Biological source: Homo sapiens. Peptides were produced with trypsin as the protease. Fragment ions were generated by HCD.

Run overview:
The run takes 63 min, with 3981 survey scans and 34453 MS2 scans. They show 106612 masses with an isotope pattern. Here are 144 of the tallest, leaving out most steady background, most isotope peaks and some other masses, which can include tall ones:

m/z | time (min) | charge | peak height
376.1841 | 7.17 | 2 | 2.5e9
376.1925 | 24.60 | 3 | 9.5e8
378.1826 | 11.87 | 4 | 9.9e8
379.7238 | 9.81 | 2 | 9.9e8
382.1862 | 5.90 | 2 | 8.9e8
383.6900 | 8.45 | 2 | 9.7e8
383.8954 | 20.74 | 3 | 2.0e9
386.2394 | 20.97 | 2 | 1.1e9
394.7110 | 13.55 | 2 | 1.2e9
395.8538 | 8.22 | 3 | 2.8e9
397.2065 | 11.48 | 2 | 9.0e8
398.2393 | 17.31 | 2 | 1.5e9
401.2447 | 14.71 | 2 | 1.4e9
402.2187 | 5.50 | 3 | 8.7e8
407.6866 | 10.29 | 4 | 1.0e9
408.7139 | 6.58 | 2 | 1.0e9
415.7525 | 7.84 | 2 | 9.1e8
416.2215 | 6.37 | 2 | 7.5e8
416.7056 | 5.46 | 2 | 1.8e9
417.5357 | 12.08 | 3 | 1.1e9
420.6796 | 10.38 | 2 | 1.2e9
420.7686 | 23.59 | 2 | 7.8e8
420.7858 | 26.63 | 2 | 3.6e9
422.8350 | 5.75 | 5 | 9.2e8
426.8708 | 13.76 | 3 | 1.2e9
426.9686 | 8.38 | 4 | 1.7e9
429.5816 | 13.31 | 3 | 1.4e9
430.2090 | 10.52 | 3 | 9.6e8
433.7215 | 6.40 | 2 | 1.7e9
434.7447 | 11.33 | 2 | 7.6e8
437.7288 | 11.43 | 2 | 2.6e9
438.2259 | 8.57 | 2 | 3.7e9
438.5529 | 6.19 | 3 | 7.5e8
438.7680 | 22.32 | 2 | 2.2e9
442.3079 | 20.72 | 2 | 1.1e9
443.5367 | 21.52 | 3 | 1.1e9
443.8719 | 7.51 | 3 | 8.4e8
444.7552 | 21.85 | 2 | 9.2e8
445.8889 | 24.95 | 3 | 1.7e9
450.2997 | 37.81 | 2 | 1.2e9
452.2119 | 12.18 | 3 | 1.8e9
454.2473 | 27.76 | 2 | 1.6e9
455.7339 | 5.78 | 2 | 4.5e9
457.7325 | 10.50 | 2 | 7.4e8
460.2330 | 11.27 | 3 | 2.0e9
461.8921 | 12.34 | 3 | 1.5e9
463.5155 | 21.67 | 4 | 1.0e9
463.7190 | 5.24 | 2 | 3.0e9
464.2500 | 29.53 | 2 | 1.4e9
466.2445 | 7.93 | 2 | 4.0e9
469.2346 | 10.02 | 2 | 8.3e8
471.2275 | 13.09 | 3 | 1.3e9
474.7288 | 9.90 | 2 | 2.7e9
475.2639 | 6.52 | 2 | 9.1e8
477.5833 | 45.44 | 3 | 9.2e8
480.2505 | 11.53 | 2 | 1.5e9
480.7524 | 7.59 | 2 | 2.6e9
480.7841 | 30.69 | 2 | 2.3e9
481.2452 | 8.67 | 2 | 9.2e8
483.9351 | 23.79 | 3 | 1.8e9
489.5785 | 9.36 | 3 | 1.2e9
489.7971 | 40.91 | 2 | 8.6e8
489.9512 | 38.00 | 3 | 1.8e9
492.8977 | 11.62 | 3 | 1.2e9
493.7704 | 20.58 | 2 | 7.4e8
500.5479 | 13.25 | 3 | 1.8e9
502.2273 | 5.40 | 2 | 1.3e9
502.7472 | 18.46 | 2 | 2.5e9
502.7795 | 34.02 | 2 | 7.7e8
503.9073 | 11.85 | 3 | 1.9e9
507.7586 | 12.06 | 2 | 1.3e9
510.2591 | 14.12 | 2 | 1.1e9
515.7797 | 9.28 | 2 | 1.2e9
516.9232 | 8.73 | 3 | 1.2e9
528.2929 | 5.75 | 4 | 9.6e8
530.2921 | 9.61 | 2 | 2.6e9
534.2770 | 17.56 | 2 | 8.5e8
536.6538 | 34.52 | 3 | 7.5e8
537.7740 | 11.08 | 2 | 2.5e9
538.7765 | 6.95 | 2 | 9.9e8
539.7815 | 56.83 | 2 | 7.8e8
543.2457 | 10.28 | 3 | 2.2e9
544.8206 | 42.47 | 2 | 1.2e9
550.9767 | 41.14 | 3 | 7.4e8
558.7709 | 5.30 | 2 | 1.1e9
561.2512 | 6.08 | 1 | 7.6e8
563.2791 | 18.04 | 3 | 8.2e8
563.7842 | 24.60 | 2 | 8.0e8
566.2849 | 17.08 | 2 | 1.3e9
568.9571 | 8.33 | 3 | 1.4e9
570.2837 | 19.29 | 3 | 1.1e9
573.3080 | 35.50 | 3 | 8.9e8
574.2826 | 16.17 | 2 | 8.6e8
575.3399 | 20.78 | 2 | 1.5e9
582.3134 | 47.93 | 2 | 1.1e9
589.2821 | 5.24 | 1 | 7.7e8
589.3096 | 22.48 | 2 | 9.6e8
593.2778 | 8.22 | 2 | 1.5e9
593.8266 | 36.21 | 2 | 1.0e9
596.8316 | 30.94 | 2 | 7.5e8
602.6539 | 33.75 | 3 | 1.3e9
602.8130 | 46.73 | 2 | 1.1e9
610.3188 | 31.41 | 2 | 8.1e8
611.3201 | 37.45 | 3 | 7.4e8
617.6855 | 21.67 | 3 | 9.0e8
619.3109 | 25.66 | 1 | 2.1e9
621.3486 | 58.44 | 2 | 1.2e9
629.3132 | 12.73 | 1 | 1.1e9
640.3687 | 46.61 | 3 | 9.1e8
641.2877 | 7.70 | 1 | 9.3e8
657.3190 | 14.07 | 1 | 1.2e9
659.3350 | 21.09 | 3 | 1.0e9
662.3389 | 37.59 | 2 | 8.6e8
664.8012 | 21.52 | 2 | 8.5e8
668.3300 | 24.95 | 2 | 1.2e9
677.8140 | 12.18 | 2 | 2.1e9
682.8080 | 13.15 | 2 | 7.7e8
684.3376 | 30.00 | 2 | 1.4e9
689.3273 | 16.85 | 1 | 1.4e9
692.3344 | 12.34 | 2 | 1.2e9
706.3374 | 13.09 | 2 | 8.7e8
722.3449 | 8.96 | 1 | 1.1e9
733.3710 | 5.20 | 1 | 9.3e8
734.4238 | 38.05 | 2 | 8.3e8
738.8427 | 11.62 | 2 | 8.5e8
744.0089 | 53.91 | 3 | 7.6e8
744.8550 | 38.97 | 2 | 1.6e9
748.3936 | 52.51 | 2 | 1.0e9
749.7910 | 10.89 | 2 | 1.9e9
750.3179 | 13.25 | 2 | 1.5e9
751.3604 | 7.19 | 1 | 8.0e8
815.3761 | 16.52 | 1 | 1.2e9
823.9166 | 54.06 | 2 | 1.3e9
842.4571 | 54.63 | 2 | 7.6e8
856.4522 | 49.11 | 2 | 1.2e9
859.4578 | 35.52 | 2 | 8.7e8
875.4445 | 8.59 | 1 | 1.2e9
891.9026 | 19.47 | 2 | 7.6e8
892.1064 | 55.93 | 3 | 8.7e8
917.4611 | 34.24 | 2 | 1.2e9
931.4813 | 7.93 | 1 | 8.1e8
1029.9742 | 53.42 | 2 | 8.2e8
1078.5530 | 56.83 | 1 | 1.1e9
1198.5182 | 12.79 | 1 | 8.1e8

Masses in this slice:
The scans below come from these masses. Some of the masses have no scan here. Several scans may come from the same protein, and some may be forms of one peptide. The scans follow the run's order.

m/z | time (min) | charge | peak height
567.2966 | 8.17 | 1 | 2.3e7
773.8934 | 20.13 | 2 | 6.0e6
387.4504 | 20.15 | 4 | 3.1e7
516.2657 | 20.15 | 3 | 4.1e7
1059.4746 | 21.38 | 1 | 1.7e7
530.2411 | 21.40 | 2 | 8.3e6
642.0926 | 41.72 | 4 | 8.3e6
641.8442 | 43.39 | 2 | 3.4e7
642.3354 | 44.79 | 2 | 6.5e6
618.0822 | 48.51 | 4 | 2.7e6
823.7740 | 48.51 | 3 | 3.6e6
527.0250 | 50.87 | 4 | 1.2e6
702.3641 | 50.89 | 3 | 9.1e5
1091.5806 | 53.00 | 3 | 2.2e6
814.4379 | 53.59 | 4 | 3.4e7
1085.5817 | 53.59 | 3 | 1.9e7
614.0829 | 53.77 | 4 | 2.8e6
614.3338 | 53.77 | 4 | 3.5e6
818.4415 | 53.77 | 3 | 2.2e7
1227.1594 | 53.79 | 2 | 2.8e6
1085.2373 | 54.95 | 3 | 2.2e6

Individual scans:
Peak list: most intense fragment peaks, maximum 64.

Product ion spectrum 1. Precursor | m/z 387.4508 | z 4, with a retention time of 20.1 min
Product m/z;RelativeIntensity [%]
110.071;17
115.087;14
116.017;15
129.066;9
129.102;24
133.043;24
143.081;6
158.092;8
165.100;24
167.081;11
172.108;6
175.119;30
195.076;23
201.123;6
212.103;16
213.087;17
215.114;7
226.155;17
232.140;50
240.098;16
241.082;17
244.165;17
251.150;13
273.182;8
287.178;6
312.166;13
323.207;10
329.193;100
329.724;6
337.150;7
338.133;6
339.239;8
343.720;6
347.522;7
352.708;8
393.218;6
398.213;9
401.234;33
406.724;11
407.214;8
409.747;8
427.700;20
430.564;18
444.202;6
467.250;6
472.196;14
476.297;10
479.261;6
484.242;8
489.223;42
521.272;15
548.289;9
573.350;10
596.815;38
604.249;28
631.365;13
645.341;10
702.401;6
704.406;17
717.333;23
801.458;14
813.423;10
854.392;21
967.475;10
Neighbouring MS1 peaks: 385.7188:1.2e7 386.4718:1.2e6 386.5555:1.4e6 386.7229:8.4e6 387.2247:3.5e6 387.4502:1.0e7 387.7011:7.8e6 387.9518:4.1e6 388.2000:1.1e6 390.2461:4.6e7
Leading candidate: QEPPKIHLDC[Carbamidomethyl]PGR (99%)
Protein: Myosin-binding protein C, cardiac-type (MYBPC3, Q14896)
Interpreted peaks: 110.071 [imm. H], 133.043 [imm. C(cam)], 158.092 [y(1)-17], 165.100 [y(3)^2+], 175.119 [y(1)], 215.114 [y(2)-17], 226.155 [internal-PK], 232.140 [y(2)], 240.098 [b(2)-18], 241.082 [b(2)-17], 251.150 [internal-IH], 312.166 [y(3)-17], 323.207 [internal-PPK], 329.193 [y(3)], 337.150 [b(3)-18], 338.133 [b(3)-17], 339.239 [internal-PKI], 398.213 [y(10)^3+], 406.724 [b(7)-18^2+], 407.214 [b(7)-17^2+], 427.700 [y(7)^2+], 430.564 [y(11)^3+], 472.196 [y(4)-17], 476.297 [internal-PKIH], 479.261 [internal-IHLD], 484.242 [y(8)^2+], 489.223 [y(4)], 521.272 [b(9)-17^2+], 548.289 [y(9)^2+], 573.350 [internal-PPKIH], 596.815 [y(10)^2+], 604.249 [y(5)], 645.341 [y(11)^2+], 704.406 [internal-PKIHLD], 717.333 [y(6)], 813.423 [b(7)-17], 854.392 [y(7)], 967.475 [y(8)]

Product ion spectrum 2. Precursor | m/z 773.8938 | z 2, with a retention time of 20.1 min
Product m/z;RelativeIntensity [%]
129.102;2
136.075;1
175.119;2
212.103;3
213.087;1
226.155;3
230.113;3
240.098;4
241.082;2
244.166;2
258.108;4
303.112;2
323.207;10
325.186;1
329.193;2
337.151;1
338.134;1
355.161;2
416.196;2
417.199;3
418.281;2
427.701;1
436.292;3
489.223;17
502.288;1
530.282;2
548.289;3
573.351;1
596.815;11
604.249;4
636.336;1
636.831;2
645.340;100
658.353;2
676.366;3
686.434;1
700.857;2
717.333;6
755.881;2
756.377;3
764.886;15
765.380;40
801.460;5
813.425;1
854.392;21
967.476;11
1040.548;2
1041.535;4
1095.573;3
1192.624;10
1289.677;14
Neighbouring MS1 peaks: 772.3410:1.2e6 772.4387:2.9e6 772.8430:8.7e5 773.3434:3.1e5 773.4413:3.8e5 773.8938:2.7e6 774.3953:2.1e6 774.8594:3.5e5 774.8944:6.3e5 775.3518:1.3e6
The same neutral mass as scan 1, in a different charge state and at about the same time. Shared peaks include scan 1's y(5), y(6), y(7), y(7)^2+, y(8), y(9)^2+, y(10)^2+ and y(11)^2+.
Leading candidate: QEPPKIHLDC[Carbamidomethyl]PGR (99%)
Protein: Myosin-binding protein C, cardiac-type (MYBPC3, Q14896)
Interpreted peaks: 175.119 [y(1)], 226.155 [internal-PK], 230.113 [a(2)], 240.098 [b(2)-18], 241.082 [b(2)-17], 258.108 [b(2)], 323.207 [internal-PPK], 329.193 [y(3)], 337.151 [b(3)-18], 338.134 [b(3)-17], 355.161 [b(3)], 427.701 [y(7)^2+], 436.292 [internal-PPKI], 489.223 [y(4)], 548.289 [y(9)^2+], 573.351 [internal-PPKIH], 596.815 [y(10)^2+], 604.249 [y(5)], 636.336 [y(11)-18^2+], 636.831 [y(11)-17^2+], 645.340 [y(11)^2+], 676.366 [b(6)-17], 686.434 [internal-PPKIHL], 700.857 [y(12)-18^2+], 717.333 [y(6)], 764.886 [parent-18^2+], 765.380 [parent-17^2+], 813.425 [b(7)-17], 854.392 [y(7)], 967.476 [y(8)], 1040.548 [b(9)-18], 1041.535 [b(9)-17], 1095.573 [y(9)], 1192.624 [y(10)], 1289.677 [y(11)]

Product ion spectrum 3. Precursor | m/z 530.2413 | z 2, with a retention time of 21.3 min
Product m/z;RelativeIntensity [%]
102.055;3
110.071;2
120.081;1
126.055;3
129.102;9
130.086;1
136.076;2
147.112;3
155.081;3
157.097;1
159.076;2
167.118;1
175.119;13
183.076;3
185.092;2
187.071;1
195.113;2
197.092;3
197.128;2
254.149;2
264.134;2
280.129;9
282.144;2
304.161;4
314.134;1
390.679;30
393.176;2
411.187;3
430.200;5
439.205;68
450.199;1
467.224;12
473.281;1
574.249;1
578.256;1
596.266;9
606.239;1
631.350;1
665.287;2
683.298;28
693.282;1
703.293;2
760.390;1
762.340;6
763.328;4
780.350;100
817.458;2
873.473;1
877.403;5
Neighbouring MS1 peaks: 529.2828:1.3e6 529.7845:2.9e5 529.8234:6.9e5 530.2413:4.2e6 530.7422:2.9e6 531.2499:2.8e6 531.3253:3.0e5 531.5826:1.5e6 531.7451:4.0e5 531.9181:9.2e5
Leading candidate: [Gln->pyro-Glu]-QAPPSEYER (99%)
Protein: Myosin-binding protein C, cardiac-type (MYBPC3, Q14896)
Interpreted peaks: 102.055 [imm. E], 136.076 [imm. Y], 155.081 [a(2)], 157.097 [internal-PS-28], 167.118 [internal-PP-28], 175.119 [y(1)], 183.076 [b(2)], 185.092 [internal-PS], 195.113 [internal-PP], 264.134 [internal-PPS-18], 280.129 [b(3)], 282.144 [internal-PPS], 304.161 [y(2)], 314.134 [internal-PSE], 390.679 [y(6)^2+], 411.187 [internal-PPSE], 430.200 [y(7)-18^2+], 439.205 [y(7)^2+], 450.199 [y(3)-17], 467.224 [y(3)], 574.249 [internal-PPSEY], 578.256 [y(4)-18], 596.266 [y(4)], 606.239 [internal-PSEYE], 665.287 [y(5)-18], 683.298 [y(5)], 703.293 [internal-PPSEYE], 762.340 [y(6)-18], 763.328 [y(6)-17], 780.350 [y(6)], 877.403 [y(7)]

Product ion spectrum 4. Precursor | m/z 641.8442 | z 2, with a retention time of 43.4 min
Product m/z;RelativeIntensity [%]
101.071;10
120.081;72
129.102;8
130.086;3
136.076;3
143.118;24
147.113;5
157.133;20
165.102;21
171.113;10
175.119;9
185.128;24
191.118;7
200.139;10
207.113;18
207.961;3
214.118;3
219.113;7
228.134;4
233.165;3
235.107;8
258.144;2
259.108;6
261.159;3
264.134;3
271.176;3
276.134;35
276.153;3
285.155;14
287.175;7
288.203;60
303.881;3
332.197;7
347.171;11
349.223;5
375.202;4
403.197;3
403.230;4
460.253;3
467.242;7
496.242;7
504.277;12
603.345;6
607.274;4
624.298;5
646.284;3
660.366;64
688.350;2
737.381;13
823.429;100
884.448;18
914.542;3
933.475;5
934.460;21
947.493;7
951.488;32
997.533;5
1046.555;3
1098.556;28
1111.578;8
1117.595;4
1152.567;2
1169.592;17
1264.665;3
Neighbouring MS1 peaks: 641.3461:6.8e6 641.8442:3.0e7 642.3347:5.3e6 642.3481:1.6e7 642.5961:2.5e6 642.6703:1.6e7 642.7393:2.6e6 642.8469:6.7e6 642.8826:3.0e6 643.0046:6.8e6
Leading candidate: IAFQYGVTDLR (99%)
Protein: Myosin-binding protein C, cardiac-type (MYBPC3, Q14896)
Interpreted peaks: 101.071 [imm. Q], 120.081 [imm. F], 136.076 [imm. Y], 157.133 [a(2)], 175.119 [y(1)], 185.128 [b(2)], 191.118 [internal-AF-28], 219.113 [internal-AF], 258.144 [internal-GVT], 271.176 [y(2)-17], 276.134 [internal-FQ], 288.203 [y(2)], 332.197 [b(3)], 347.171 [internal-AFQ], 403.230 [y(3)], 460.253 [b(4)], 467.242 [y(8)-18^2+], 504.277 [y(4)], 603.345 [y(5)], 660.366 [y(6)], 823.429 [y(7)], 933.475 [y(8)-18], 934.460 [y(8)-17], 951.488 [y(8)], 1098.556 [y(9)], 1152.567 [y(10)-17], 1169.592 [y(10)]
Apparently also in the isolation window: SFIGQQFAVGSHVYSVAK, 3+, precursor 642.34. Ions: 147.113 [y(1)], 235.107 [b(2)], 947.493 [y(9)], 1046.555 [y(10)], 1117.595 [y(11)], 1264.665 [y(12)]

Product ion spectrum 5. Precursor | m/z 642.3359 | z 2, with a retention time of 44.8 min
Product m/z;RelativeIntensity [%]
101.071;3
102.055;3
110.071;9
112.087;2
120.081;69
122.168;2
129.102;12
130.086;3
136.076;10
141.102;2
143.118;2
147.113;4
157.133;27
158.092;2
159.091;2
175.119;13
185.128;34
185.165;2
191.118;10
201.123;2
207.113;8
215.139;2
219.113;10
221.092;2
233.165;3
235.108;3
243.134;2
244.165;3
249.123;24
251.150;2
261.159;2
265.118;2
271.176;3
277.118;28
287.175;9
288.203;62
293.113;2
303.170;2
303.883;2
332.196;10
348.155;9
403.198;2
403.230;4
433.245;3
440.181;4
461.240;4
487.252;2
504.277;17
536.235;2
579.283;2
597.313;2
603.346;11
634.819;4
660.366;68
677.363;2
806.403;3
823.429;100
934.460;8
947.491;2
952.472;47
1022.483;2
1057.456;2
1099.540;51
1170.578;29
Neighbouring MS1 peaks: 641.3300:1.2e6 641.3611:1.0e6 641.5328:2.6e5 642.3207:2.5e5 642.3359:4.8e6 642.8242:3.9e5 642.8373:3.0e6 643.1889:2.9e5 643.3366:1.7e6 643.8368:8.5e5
Against scan 4, this peptide measures about 0.98 Da heavier. The peaks in common include that scan's b(3), y(1), y(2), y(3), y(4), y(5), y(6) and y(7). Moved by the same mass: that scan's b(4) to 461.240, y(8) to 952.472, y(9) to 1099.540, y(10) to 1170.578.
Leading candidate: IAFQ[Deamidated]YGVTDLR (99%)
Protein: Myosin-binding protein C, cardiac-type (MYBPC3, Q14896)
Interpreted peaks: 112.087 [imm. R-17], 120.081 [imm. F], 136.076 [imm. Y], 157.133 [a(2)], 158.092 [y(1)-17], 175.119 [y(1)], 185.128 [b(2)], 191.118 [internal-AF-28], 201.123 [internal-VT], 219.113 [internal-AF], 221.092 [internal-YG], 249.123 [internal-FQ[Deamidated]-28], 265.118 [internal-Q[Deamidated]Y-28], 271.176 [y(2)-17], 277.118 [internal-FQ[Deamidated]], 288.203 [y(2)], 293.113 [internal-Q[Deamidated]Y], 332.196 [b(3)], 348.155 [internal-AFQ[Deamidated]], 403.230 [y(3)], 433.245 [a(4)], 440.181 [internal-FQ[Deamidated]Y], 461.240 [b(4)], 487.252 [y(4)-17], 504.277 [y(4)], 603.346 [y(5)], 660.366 [y(6)], 806.403 [y(7)-17], 823.429 [y(7)], 934.460 [y(8)-18], 952.472 [y(8)], 1099.540 [y(9)], 1170.578 [y(10)]

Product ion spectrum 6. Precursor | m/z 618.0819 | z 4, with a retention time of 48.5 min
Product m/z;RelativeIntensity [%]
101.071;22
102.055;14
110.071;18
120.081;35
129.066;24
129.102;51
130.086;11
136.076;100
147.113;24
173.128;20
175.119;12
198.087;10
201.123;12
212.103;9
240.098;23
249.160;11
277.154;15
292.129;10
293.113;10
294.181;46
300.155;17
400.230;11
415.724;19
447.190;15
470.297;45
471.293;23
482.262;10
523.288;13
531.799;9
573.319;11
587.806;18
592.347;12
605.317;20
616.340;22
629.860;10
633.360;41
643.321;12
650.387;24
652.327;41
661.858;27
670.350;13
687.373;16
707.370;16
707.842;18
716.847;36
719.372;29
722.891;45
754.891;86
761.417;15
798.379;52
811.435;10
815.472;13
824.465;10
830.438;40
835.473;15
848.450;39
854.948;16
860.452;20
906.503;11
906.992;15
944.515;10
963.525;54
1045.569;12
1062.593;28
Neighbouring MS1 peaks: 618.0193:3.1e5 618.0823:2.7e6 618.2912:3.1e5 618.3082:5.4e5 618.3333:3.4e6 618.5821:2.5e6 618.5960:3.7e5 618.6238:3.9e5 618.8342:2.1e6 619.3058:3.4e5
Leading candidate: KLEVYQSIADLM[Oxidation]VGAKDQAVFK (99%)
Protein: Myosin-binding protein C, cardiac-type (MYBPC3, Q14896)
Interpreted peaks: 101.071 [imm. Q], 102.055 [imm. E], 120.081 [imm. F], 129.066 [internal-GA], 129.102 [y(1)-18], 130.086 [y(1)-17], 136.076 [imm. Y], 147.113 [y(1)], 173.128 [internal-SI-28], 201.123 [internal-SI], 277.154 [y(2)-17], 292.129 [internal-YQ], 294.181 [y(2)], 300.155 [internal-IAD], 415.724 [b(7)-18^2+], 447.190 [internal-ADLM[Oxidation]], 470.297 [b(4)], 482.262 [y(9)^2+], 523.288 [y(10)-17^2+], 531.799 [y(10)^2+], 573.319 [y(11)-64^2+], 592.347 [y(5)], 605.317 [y(11)^2+], 629.860 [y(12)-64^2+], 633.360 [b(5)], 661.858 [y(12)^2+], 687.373 [y(13)-64^2+], 707.370 [y(6)], 719.372 [y(13)^2+], 722.891 [y(14)-64^2+], 754.891 [y(14)^2+], 761.417 [b(6)], 811.435 [y(15)^2+], 830.438 [b(7)-18], 835.473 [y(7)], 848.450 [b(7)], 854.948 [y(16)^2+], 906.503 [y(8)], 944.515 [b(8)-17], 963.525 [y(9)], 1045.569 [y(10)-17], 1062.593 [y(10)]

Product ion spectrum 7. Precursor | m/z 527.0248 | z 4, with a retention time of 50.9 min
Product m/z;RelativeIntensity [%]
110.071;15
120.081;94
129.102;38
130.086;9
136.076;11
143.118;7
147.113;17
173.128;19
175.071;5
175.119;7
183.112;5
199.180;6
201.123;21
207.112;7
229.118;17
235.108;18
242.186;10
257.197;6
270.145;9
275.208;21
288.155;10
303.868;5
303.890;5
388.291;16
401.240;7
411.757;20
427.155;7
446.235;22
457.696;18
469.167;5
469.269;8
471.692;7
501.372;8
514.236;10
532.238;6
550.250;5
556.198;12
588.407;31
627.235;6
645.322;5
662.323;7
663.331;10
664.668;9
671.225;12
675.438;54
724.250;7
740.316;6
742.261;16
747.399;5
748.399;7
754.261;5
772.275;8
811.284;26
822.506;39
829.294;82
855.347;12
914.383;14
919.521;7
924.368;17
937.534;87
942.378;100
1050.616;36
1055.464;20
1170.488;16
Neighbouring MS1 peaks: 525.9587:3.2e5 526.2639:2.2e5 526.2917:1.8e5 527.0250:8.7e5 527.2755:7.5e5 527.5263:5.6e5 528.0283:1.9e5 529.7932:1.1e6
Leading candidate: ISDSHEDTGILDFSSLLKK (99%)
Protein: Myosin-binding protein C, cardiac-type (MYBPC3, Q14896)
Interpreted peaks: 110.071 [imm. H], 120.081 [imm. F], 129.102 [y(1)-18], 130.086 [y(1)-17], 147.113 [y(1)], 173.128 [a(2)], 175.071 [internal-SS], 183.112 [b(2)-18], 201.123 [b(2)], 207.112 [internal-FS-28], 229.118 [internal-LD], 235.108 [internal-FS], 242.186 [internal-LK], 257.197 [y(2)-18], 275.208 [y(2)], 288.155 [a(3)], 388.291 [y(3)], 401.240 [internal-SSLL], 411.757 [y(7)^2+], 427.155 [internal-SDSH], 469.167 [internal-DSHE], 469.269 [y(8)^2+], 471.692 [b(9)^2+], 501.372 [y(4)], 588.407 [y(5)], 664.668 [y(18)^3+], 675.438 [y(6)], 822.506 [y(7)], 914.383 [a(9)], 919.521 [y(8)-18], 924.368 [b(9)-18], 937.534 [y(8)], 942.378 [b(9)], 1050.616 [y(9)], 1055.464 [b(10)]

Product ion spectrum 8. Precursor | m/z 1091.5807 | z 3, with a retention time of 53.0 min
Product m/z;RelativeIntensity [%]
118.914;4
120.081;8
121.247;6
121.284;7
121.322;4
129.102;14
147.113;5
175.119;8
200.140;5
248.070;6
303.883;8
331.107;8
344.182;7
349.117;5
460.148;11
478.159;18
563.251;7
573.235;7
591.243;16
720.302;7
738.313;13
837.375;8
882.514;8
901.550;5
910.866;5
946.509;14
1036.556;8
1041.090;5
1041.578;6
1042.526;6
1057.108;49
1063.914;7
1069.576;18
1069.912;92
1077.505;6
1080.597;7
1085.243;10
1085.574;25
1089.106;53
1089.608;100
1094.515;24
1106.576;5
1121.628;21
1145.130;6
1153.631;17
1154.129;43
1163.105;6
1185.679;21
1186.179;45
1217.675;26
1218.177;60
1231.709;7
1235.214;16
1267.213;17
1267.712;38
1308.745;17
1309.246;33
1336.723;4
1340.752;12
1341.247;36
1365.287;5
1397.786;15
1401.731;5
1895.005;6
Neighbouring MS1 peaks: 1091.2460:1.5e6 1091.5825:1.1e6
Leading candidate: C[Carbamidomethyl]STELFVKEPPVLITRPLEDQLVM[Oxidation]VGQR at M+2 (90%)
Protein: Myosin-binding protein C, cardiac-type (MYBPC3, Q14896)
Interpreted peaks: 120.081 [imm. F], 175.119 [y(1)], 248.070 [b(2)], 331.107 [b(3)-18], 344.182 [internal-TEL], 349.117 [b(3)], 460.148 [b(4)-18], 478.159 [b(4)], 563.251 [a(5)], 573.235 [b(5)-18], 591.243 [b(5)], 720.302 [b(6)-18], 738.313 [b(6)], 837.375 [b(7)], 882.514 [y(8)-64], 946.509 [y(8)], 1057.108 [y(19)-64^2+], 1069.576 [parent-64^3+], 1069.912 [parent-64^3+ isotope], 1080.597 [y(19)-17^2+], 1085.243 [parent-17^3+], 1085.574 [parent-17^3+ isotope], 1089.106 [y(19)^2+], 1089.608 [y(19)^2+ isotope], 1094.515 [b(9)], 1121.628 [y(20)-64^2+], 1145.130 [y(20)-17^2+], 1153.631 [y(20)^2+], 1154.129 [y(20)^2+ isotope], 1163.105 [b(20)^2+], 1185.679 [y(21)-64^2+], 1186.179 [y(21)-64^2+ isotope], 1217.675 [y(21)^2+], 1218.177 [y(21)^2+ isotope], 1235.214 [y(22)-64^2+], 1267.213 [y(22)^2+], 1267.712 [y(22)^2+ isotope], 1308.745 [y(23)-64^2+], 1309.246 [y(23)-64^2+ isotope], 1336.723 [y(12)-64], 1340.752 [y(23)^2+], 1341.247 [y(23)^2+ isotope]

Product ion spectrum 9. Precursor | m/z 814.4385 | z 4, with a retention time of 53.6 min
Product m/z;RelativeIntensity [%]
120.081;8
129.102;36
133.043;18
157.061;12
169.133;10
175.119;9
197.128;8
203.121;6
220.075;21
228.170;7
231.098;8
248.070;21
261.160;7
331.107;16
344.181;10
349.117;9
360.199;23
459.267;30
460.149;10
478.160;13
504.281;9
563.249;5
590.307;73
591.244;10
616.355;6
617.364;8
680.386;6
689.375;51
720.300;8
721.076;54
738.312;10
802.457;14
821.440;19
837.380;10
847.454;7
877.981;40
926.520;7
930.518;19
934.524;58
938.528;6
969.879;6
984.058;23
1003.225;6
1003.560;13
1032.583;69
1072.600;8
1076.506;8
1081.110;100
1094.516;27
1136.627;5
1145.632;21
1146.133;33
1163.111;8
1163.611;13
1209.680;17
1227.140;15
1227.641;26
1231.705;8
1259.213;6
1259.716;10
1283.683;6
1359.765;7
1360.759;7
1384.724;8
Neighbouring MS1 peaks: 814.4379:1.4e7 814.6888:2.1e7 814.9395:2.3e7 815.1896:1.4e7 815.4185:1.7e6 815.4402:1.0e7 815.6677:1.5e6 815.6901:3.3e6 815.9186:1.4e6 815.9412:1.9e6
Leading candidate: C[Carbamidomethyl]STELFVKEPPVLITRPLEDQLVMVGQR (99%)
Protein: Myosin-binding protein C, cardiac-type (MYBPC3, Q14896)
Interpreted peaks: 120.081 [imm. F], 133.043 [a(1)], 169.133 [internal-PV-28], 175.119 [y(1)], 197.128 [internal-PV], 220.075 [a(2)], 228.170 [internal-VK], 231.098 [internal-TE], 248.070 [b(2)], 261.160 [internal-LF], 331.107 [b(3)-18], 344.181 [internal-TEL], 349.117 [b(3)], 360.199 [y(3)], 459.267 [y(4)], 460.149 [b(4)-18], 478.160 [b(4)], 504.281 [internal-FVKE], 563.249 [a(5)], 590.307 [y(5)], 591.244 [b(5)], 689.375 [y(6)], 720.300 [b(6)-18], 721.076 [y(19)^3+], 738.312 [b(6)], 802.457 [y(7)], 821.440 [y(14)^2+], 837.380 [b(7)], 877.981 [y(15)^2+], 926.520 [y(24)^3+], 930.518 [y(8)], 934.524 [y(16)^2+], 984.058 [y(17)^2+], 1003.225 [y(26)^3+], 1003.560 [y(26)^3+ isotope], 1032.583 [y(18)^2+], 1072.600 [y(19)-17^2+], 1076.506 [b(9)-18], 1081.110 [y(19)^2+], 1094.516 [b(9)], 1136.627 [y(20)-18^2+], 1145.632 [y(20)^2+], 1146.133 [y(20)^2+ isotope], 1163.111 [b(20)^2+], 1163.611 [b(20)^2+ isotope], 1209.680 [y(21)^2+], 1227.140 [b(21)^2+], 1227.641 [b(21)^2+ isotope], 1259.213 [y(22)^2+], 1259.716 [y(22)^2+ isotope], 1283.683 [b(22)^2+], 1384.724 [y(12)]

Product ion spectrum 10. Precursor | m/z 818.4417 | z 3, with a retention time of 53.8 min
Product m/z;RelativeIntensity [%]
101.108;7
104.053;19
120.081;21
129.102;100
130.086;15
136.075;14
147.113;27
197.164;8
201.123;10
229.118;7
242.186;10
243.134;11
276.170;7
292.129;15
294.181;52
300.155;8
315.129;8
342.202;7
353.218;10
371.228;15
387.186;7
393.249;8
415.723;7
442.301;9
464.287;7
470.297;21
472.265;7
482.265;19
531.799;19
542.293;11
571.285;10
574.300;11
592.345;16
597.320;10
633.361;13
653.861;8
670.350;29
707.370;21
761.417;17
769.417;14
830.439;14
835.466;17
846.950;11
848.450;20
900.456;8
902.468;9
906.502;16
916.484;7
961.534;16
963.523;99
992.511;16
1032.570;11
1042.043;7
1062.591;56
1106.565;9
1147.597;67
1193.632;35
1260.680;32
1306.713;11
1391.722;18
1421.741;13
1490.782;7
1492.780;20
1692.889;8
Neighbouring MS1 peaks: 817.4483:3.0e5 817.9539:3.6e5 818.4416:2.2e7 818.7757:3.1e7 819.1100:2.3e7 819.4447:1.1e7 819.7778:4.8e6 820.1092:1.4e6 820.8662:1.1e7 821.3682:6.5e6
Against scan 6, the neutral mass is about 16.00 Da lighter. Recurring here: that scan's y(5), y(6), y(7), y(8), y(9), y(9)^2+, y(10) and y(10)^2+. Shifted by that mass, divided by the ion's charge: scan 6's y(11)^2+ to 597.320, y(12)^2+ to 653.861, y(16)^2+ to 846.950.
Leading candidate: KLEVYQSIADLMVGAKDQAVFK (99%)
Protein: Myosin-binding protein C, cardiac-type (MYBPC3, Q14896)
Interpreted peaks: 101.108 [a(1)], 104.053 [imm. M], 120.081 [imm. F], 129.102 [y(1)-18], 130.086 [y(1)-17], 136.075 [imm. Y], 147.113 [y(1)], 201.123 [internal-SI], 229.118 [internal-EV], 242.186 [b(2)], 243.134 [internal-LE], 276.170 [y(2)-18], 292.129 [internal-YQ], 294.181 [y(2)], 300.155 [internal-IAD], 315.129 [internal-DQA], 342.202 [internal-LEV], 353.218 [b(3)-18], 371.228 [b(3)], 387.186 [internal-SIAD], 393.249 [y(3)], 415.723 [b(7)-18^2+], 442.301 [a(4)], 464.287 [y(4)], 470.297 [b(4)], 472.265 [b(8)-18^2+], 482.265 [y(9)^2+], 531.799 [y(10)^2+], 574.300 [b(10)^2+], 592.345 [y(5)], 597.320 [y(11)^2+], 633.361 [b(5)], 653.861 [y(12)^2+], 707.370 [y(6)], 761.417 [b(6)], 830.439 [b(7)-18], 835.466 [y(7)], 846.950 [y(16)^2+], 848.450 [b(7)], 902.468 [y(17)-17^2+], 906.502 [y(8)], 961.534 [b(8)], 963.523 [y(9)], 992.511 [y(18)^2+], 1032.570 [b(9)], 1042.043 [y(19)^2+], 1062.591 [y(10)], 1106.565 [y(20)^2+], 1147.597 [b(10)], 1193.632 [y(11)], 1260.680 [b(11)], 1306.713 [y(12)], 1391.722 [b(12)], 1421.741 [y(13)], 1490.782 [b(13)], 1492.780 [y(14)], 1692.889 [y(16)]

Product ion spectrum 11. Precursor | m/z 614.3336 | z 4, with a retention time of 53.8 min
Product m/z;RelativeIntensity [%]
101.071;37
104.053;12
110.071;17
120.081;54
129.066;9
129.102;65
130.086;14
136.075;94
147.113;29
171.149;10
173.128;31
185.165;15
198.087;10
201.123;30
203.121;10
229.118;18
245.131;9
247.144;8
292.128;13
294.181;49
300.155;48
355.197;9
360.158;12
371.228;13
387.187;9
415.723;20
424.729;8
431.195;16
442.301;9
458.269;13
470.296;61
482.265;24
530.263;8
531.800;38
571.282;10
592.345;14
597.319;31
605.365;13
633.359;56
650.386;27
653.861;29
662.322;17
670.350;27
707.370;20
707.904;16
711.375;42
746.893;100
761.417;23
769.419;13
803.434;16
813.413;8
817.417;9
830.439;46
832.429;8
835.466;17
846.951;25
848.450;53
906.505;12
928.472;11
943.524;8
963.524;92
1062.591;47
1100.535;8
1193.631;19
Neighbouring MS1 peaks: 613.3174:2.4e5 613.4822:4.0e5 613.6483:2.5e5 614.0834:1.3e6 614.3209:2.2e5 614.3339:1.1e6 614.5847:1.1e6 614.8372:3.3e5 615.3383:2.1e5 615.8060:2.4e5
Leading candidate: KLEVYQSIADLMVGAKDQAVFK at M+1 (99%)
Protein: Myosin-binding protein C, cardiac-type (MYBPC3, Q14896)
Interpreted peaks: 101.071 [imm. Q], 104.053 [imm. M], 120.081 [imm. F], 129.066 [internal-GA], 129.102 [y(1)-18], 130.086 [y(1)-17], 136.075 [imm. Y], 147.113 [y(1)], 173.128 [internal-SI-28], 201.123 [internal-SI], 229.118 [internal-EV], 245.131 [internal-LM], 247.144 [internal-VF], 292.128 [internal-YQ], 294.181 [y(2)], 300.155 [internal-IAD], 360.158 [internal-DLM], 371.228 [b(3)], 387.187 [internal-SIAD], 415.723 [b(7)-18^2+], 424.729 [b(7)^2+], 431.195 [internal-ADLM], 442.301 [a(4)], 470.296 [b(4)], 482.265 [y(9)^2+], 531.800 [y(10)^2+], 592.345 [y(5)], 597.319 [y(11)^2+], 605.365 [a(5)], 633.359 [b(5)], 653.861 [y(12)^2+], 707.370 [y(6)], 711.375 [y(13)^2+], 746.893 [y(14)^2+], 761.417 [b(6)], 803.434 [y(15)^2+], 830.439 [b(7)-18], 835.466 [y(7)], 846.951 [y(16)^2+], 848.450 [b(7)], 906.505 [y(8)], 943.524 [b(8)-18], 963.524 [y(9)], 1062.591 [y(10)], 1193.631 [y(11)]

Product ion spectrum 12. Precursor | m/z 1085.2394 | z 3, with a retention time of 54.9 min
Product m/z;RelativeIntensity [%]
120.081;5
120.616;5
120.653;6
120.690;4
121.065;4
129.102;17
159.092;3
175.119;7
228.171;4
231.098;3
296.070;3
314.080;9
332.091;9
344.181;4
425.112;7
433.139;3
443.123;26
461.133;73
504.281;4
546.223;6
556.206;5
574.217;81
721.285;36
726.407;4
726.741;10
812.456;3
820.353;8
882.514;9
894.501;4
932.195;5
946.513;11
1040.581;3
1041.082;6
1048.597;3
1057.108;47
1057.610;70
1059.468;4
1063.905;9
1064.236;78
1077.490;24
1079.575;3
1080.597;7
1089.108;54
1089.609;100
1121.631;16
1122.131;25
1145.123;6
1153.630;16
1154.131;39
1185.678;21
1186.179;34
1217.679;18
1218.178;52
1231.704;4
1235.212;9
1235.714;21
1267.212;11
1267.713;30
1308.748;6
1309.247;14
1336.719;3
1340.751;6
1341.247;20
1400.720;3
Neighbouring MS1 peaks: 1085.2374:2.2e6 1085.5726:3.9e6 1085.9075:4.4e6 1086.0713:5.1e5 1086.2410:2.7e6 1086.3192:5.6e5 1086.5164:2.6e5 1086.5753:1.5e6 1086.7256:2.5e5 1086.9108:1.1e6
Leading candidate: C[Pyro-carbamidomethyl]STELFVKEPPVLITRPLEDQLVM[Oxidation]VGQR (40%)
Protein: Myosin-binding protein C, cardiac-type (MYBPC3, Q14896), if the peptide is right
Interpreted peaks: 120.081 [imm. F], 175.119 [y(1)], 314.080 [b(3)-18], 332.091 [b(3)], 344.181 [internal-TEL], 433.139 [a(4)], 443.123 [b(4)-18], 461.133 [b(4)], 504.281 [internal-FVKE], 546.223 [a(5)], 556.206 [b(5)-18], 574.217 [b(5)], 721.285 [b(6)], 820.353 [b(7)], 882.514 [y(8)-64], 946.513 [y(8)], 1040.581 [y(18)^2+], 1041.082 [y(18)^2+ isotope], 1057.108 [y(19)-64^2+], 1057.610 [y(19)-64^2+ isotope], 1063.905 [parent-64^3+], 1077.490 [b(9)], 1080.597 [y(19)-17^2+], 1089.108 [y(19)^2+], 1089.609 [y(19)^2+ isotope], 1121.631 [y(20)-64^2+], 1122.131 [y(20)-64^2+ isotope], 1145.123 [y(20)-17^2+], 1153.630 [y(20)^2+], 1154.131 [y(20)^2+ isotope], 1185.678 [y(21)-64^2+], 1186.179 [y(21)-64^2+ isotope], 1217.679 [y(21)^2+], 1235.212 [y(22)-64^2+], 1235.714 [y(22)-64^2+ isotope], 1267.212 [y(22)^2+], 1267.713 [y(22)^2+ isotope], 1308.748 [y(23)-64^2+], 1309.247 [y(23)-64^2+ isotope], 1336.719 [y(12)-64], 1340.751 [y(23)^2+], 1400.720 [y(12)]

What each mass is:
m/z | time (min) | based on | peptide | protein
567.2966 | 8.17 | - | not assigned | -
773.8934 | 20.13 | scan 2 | QEPPKIHLDC[Carbamidomethyl]PGR | MYBPC3
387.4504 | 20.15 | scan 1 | QEPPKIHLDC[Carbamidomethyl]PGR | MYBPC3
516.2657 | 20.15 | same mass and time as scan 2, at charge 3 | QEPPKIHLDC[Carbamidomethyl]PGR | MYBPC3
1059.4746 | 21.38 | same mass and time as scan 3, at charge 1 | [Gln->pyro-Glu]-QAPPSEYER | MYBPC3
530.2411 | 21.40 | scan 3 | [Gln->pyro-Glu]-QAPPSEYER | MYBPC3
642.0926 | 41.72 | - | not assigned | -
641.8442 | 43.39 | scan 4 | IAFQYGVTDLR | MYBPC3
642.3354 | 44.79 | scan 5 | IAFQ[Deamidated]YGVTDLR | MYBPC3
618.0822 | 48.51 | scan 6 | KLEVYQSIADLM[Oxidation]VGAKDQAVFK | MYBPC3
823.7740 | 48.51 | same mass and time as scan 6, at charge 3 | KLEVYQSIADLM[Oxidation]VGAKDQAVFK | MYBPC3
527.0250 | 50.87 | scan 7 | ISDSHEDTGILDFSSLLKK | MYBPC3
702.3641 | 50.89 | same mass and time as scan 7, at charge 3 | ISDSHEDTGILDFSSLLKK | MYBPC3
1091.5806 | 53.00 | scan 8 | C[Carbamidomethyl]STELFVKEPPVLITRPLEDQLVM[Oxidation]VGQR at M+2 | MYBPC3
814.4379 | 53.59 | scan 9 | C[Carbamidomethyl]STELFVKEPPVLITRPLEDQLVMVGQR | MYBPC3
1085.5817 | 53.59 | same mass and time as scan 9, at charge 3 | C[Carbamidomethyl]STELFVKEPPVLITRPLEDQLVMVGQR | MYBPC3
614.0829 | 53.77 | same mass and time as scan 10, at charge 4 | KLEVYQSIADLMVGAKDQAVFK | MYBPC3
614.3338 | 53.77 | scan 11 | KLEVYQSIADLMVGAKDQAVFK at M+1 | MYBPC3
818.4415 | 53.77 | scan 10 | KLEVYQSIADLMVGAKDQAVFK | MYBPC3
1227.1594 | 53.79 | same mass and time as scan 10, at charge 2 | KLEVYQSIADLMVGAKDQAVFK | MYBPC3
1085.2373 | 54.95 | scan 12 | C[Pyro-carbamidomethyl]STELFVKEPPVLITRPLEDQLVM[Oxidation]VGQR (only a guess) | MYBPC3, if the peptide is right

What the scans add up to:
- Scans 1, 2, 3, 4, 5, 6, 7, 8, 9, 10 and 11: 6 peptides of Myosin-binding protein C, cardiac-type (MYBPC3, Q14896). These scans cover residues 283-301, 327-346, 443-470, 544-565 and 642-654 of its 1274 residues. Scan 12 may belong here too.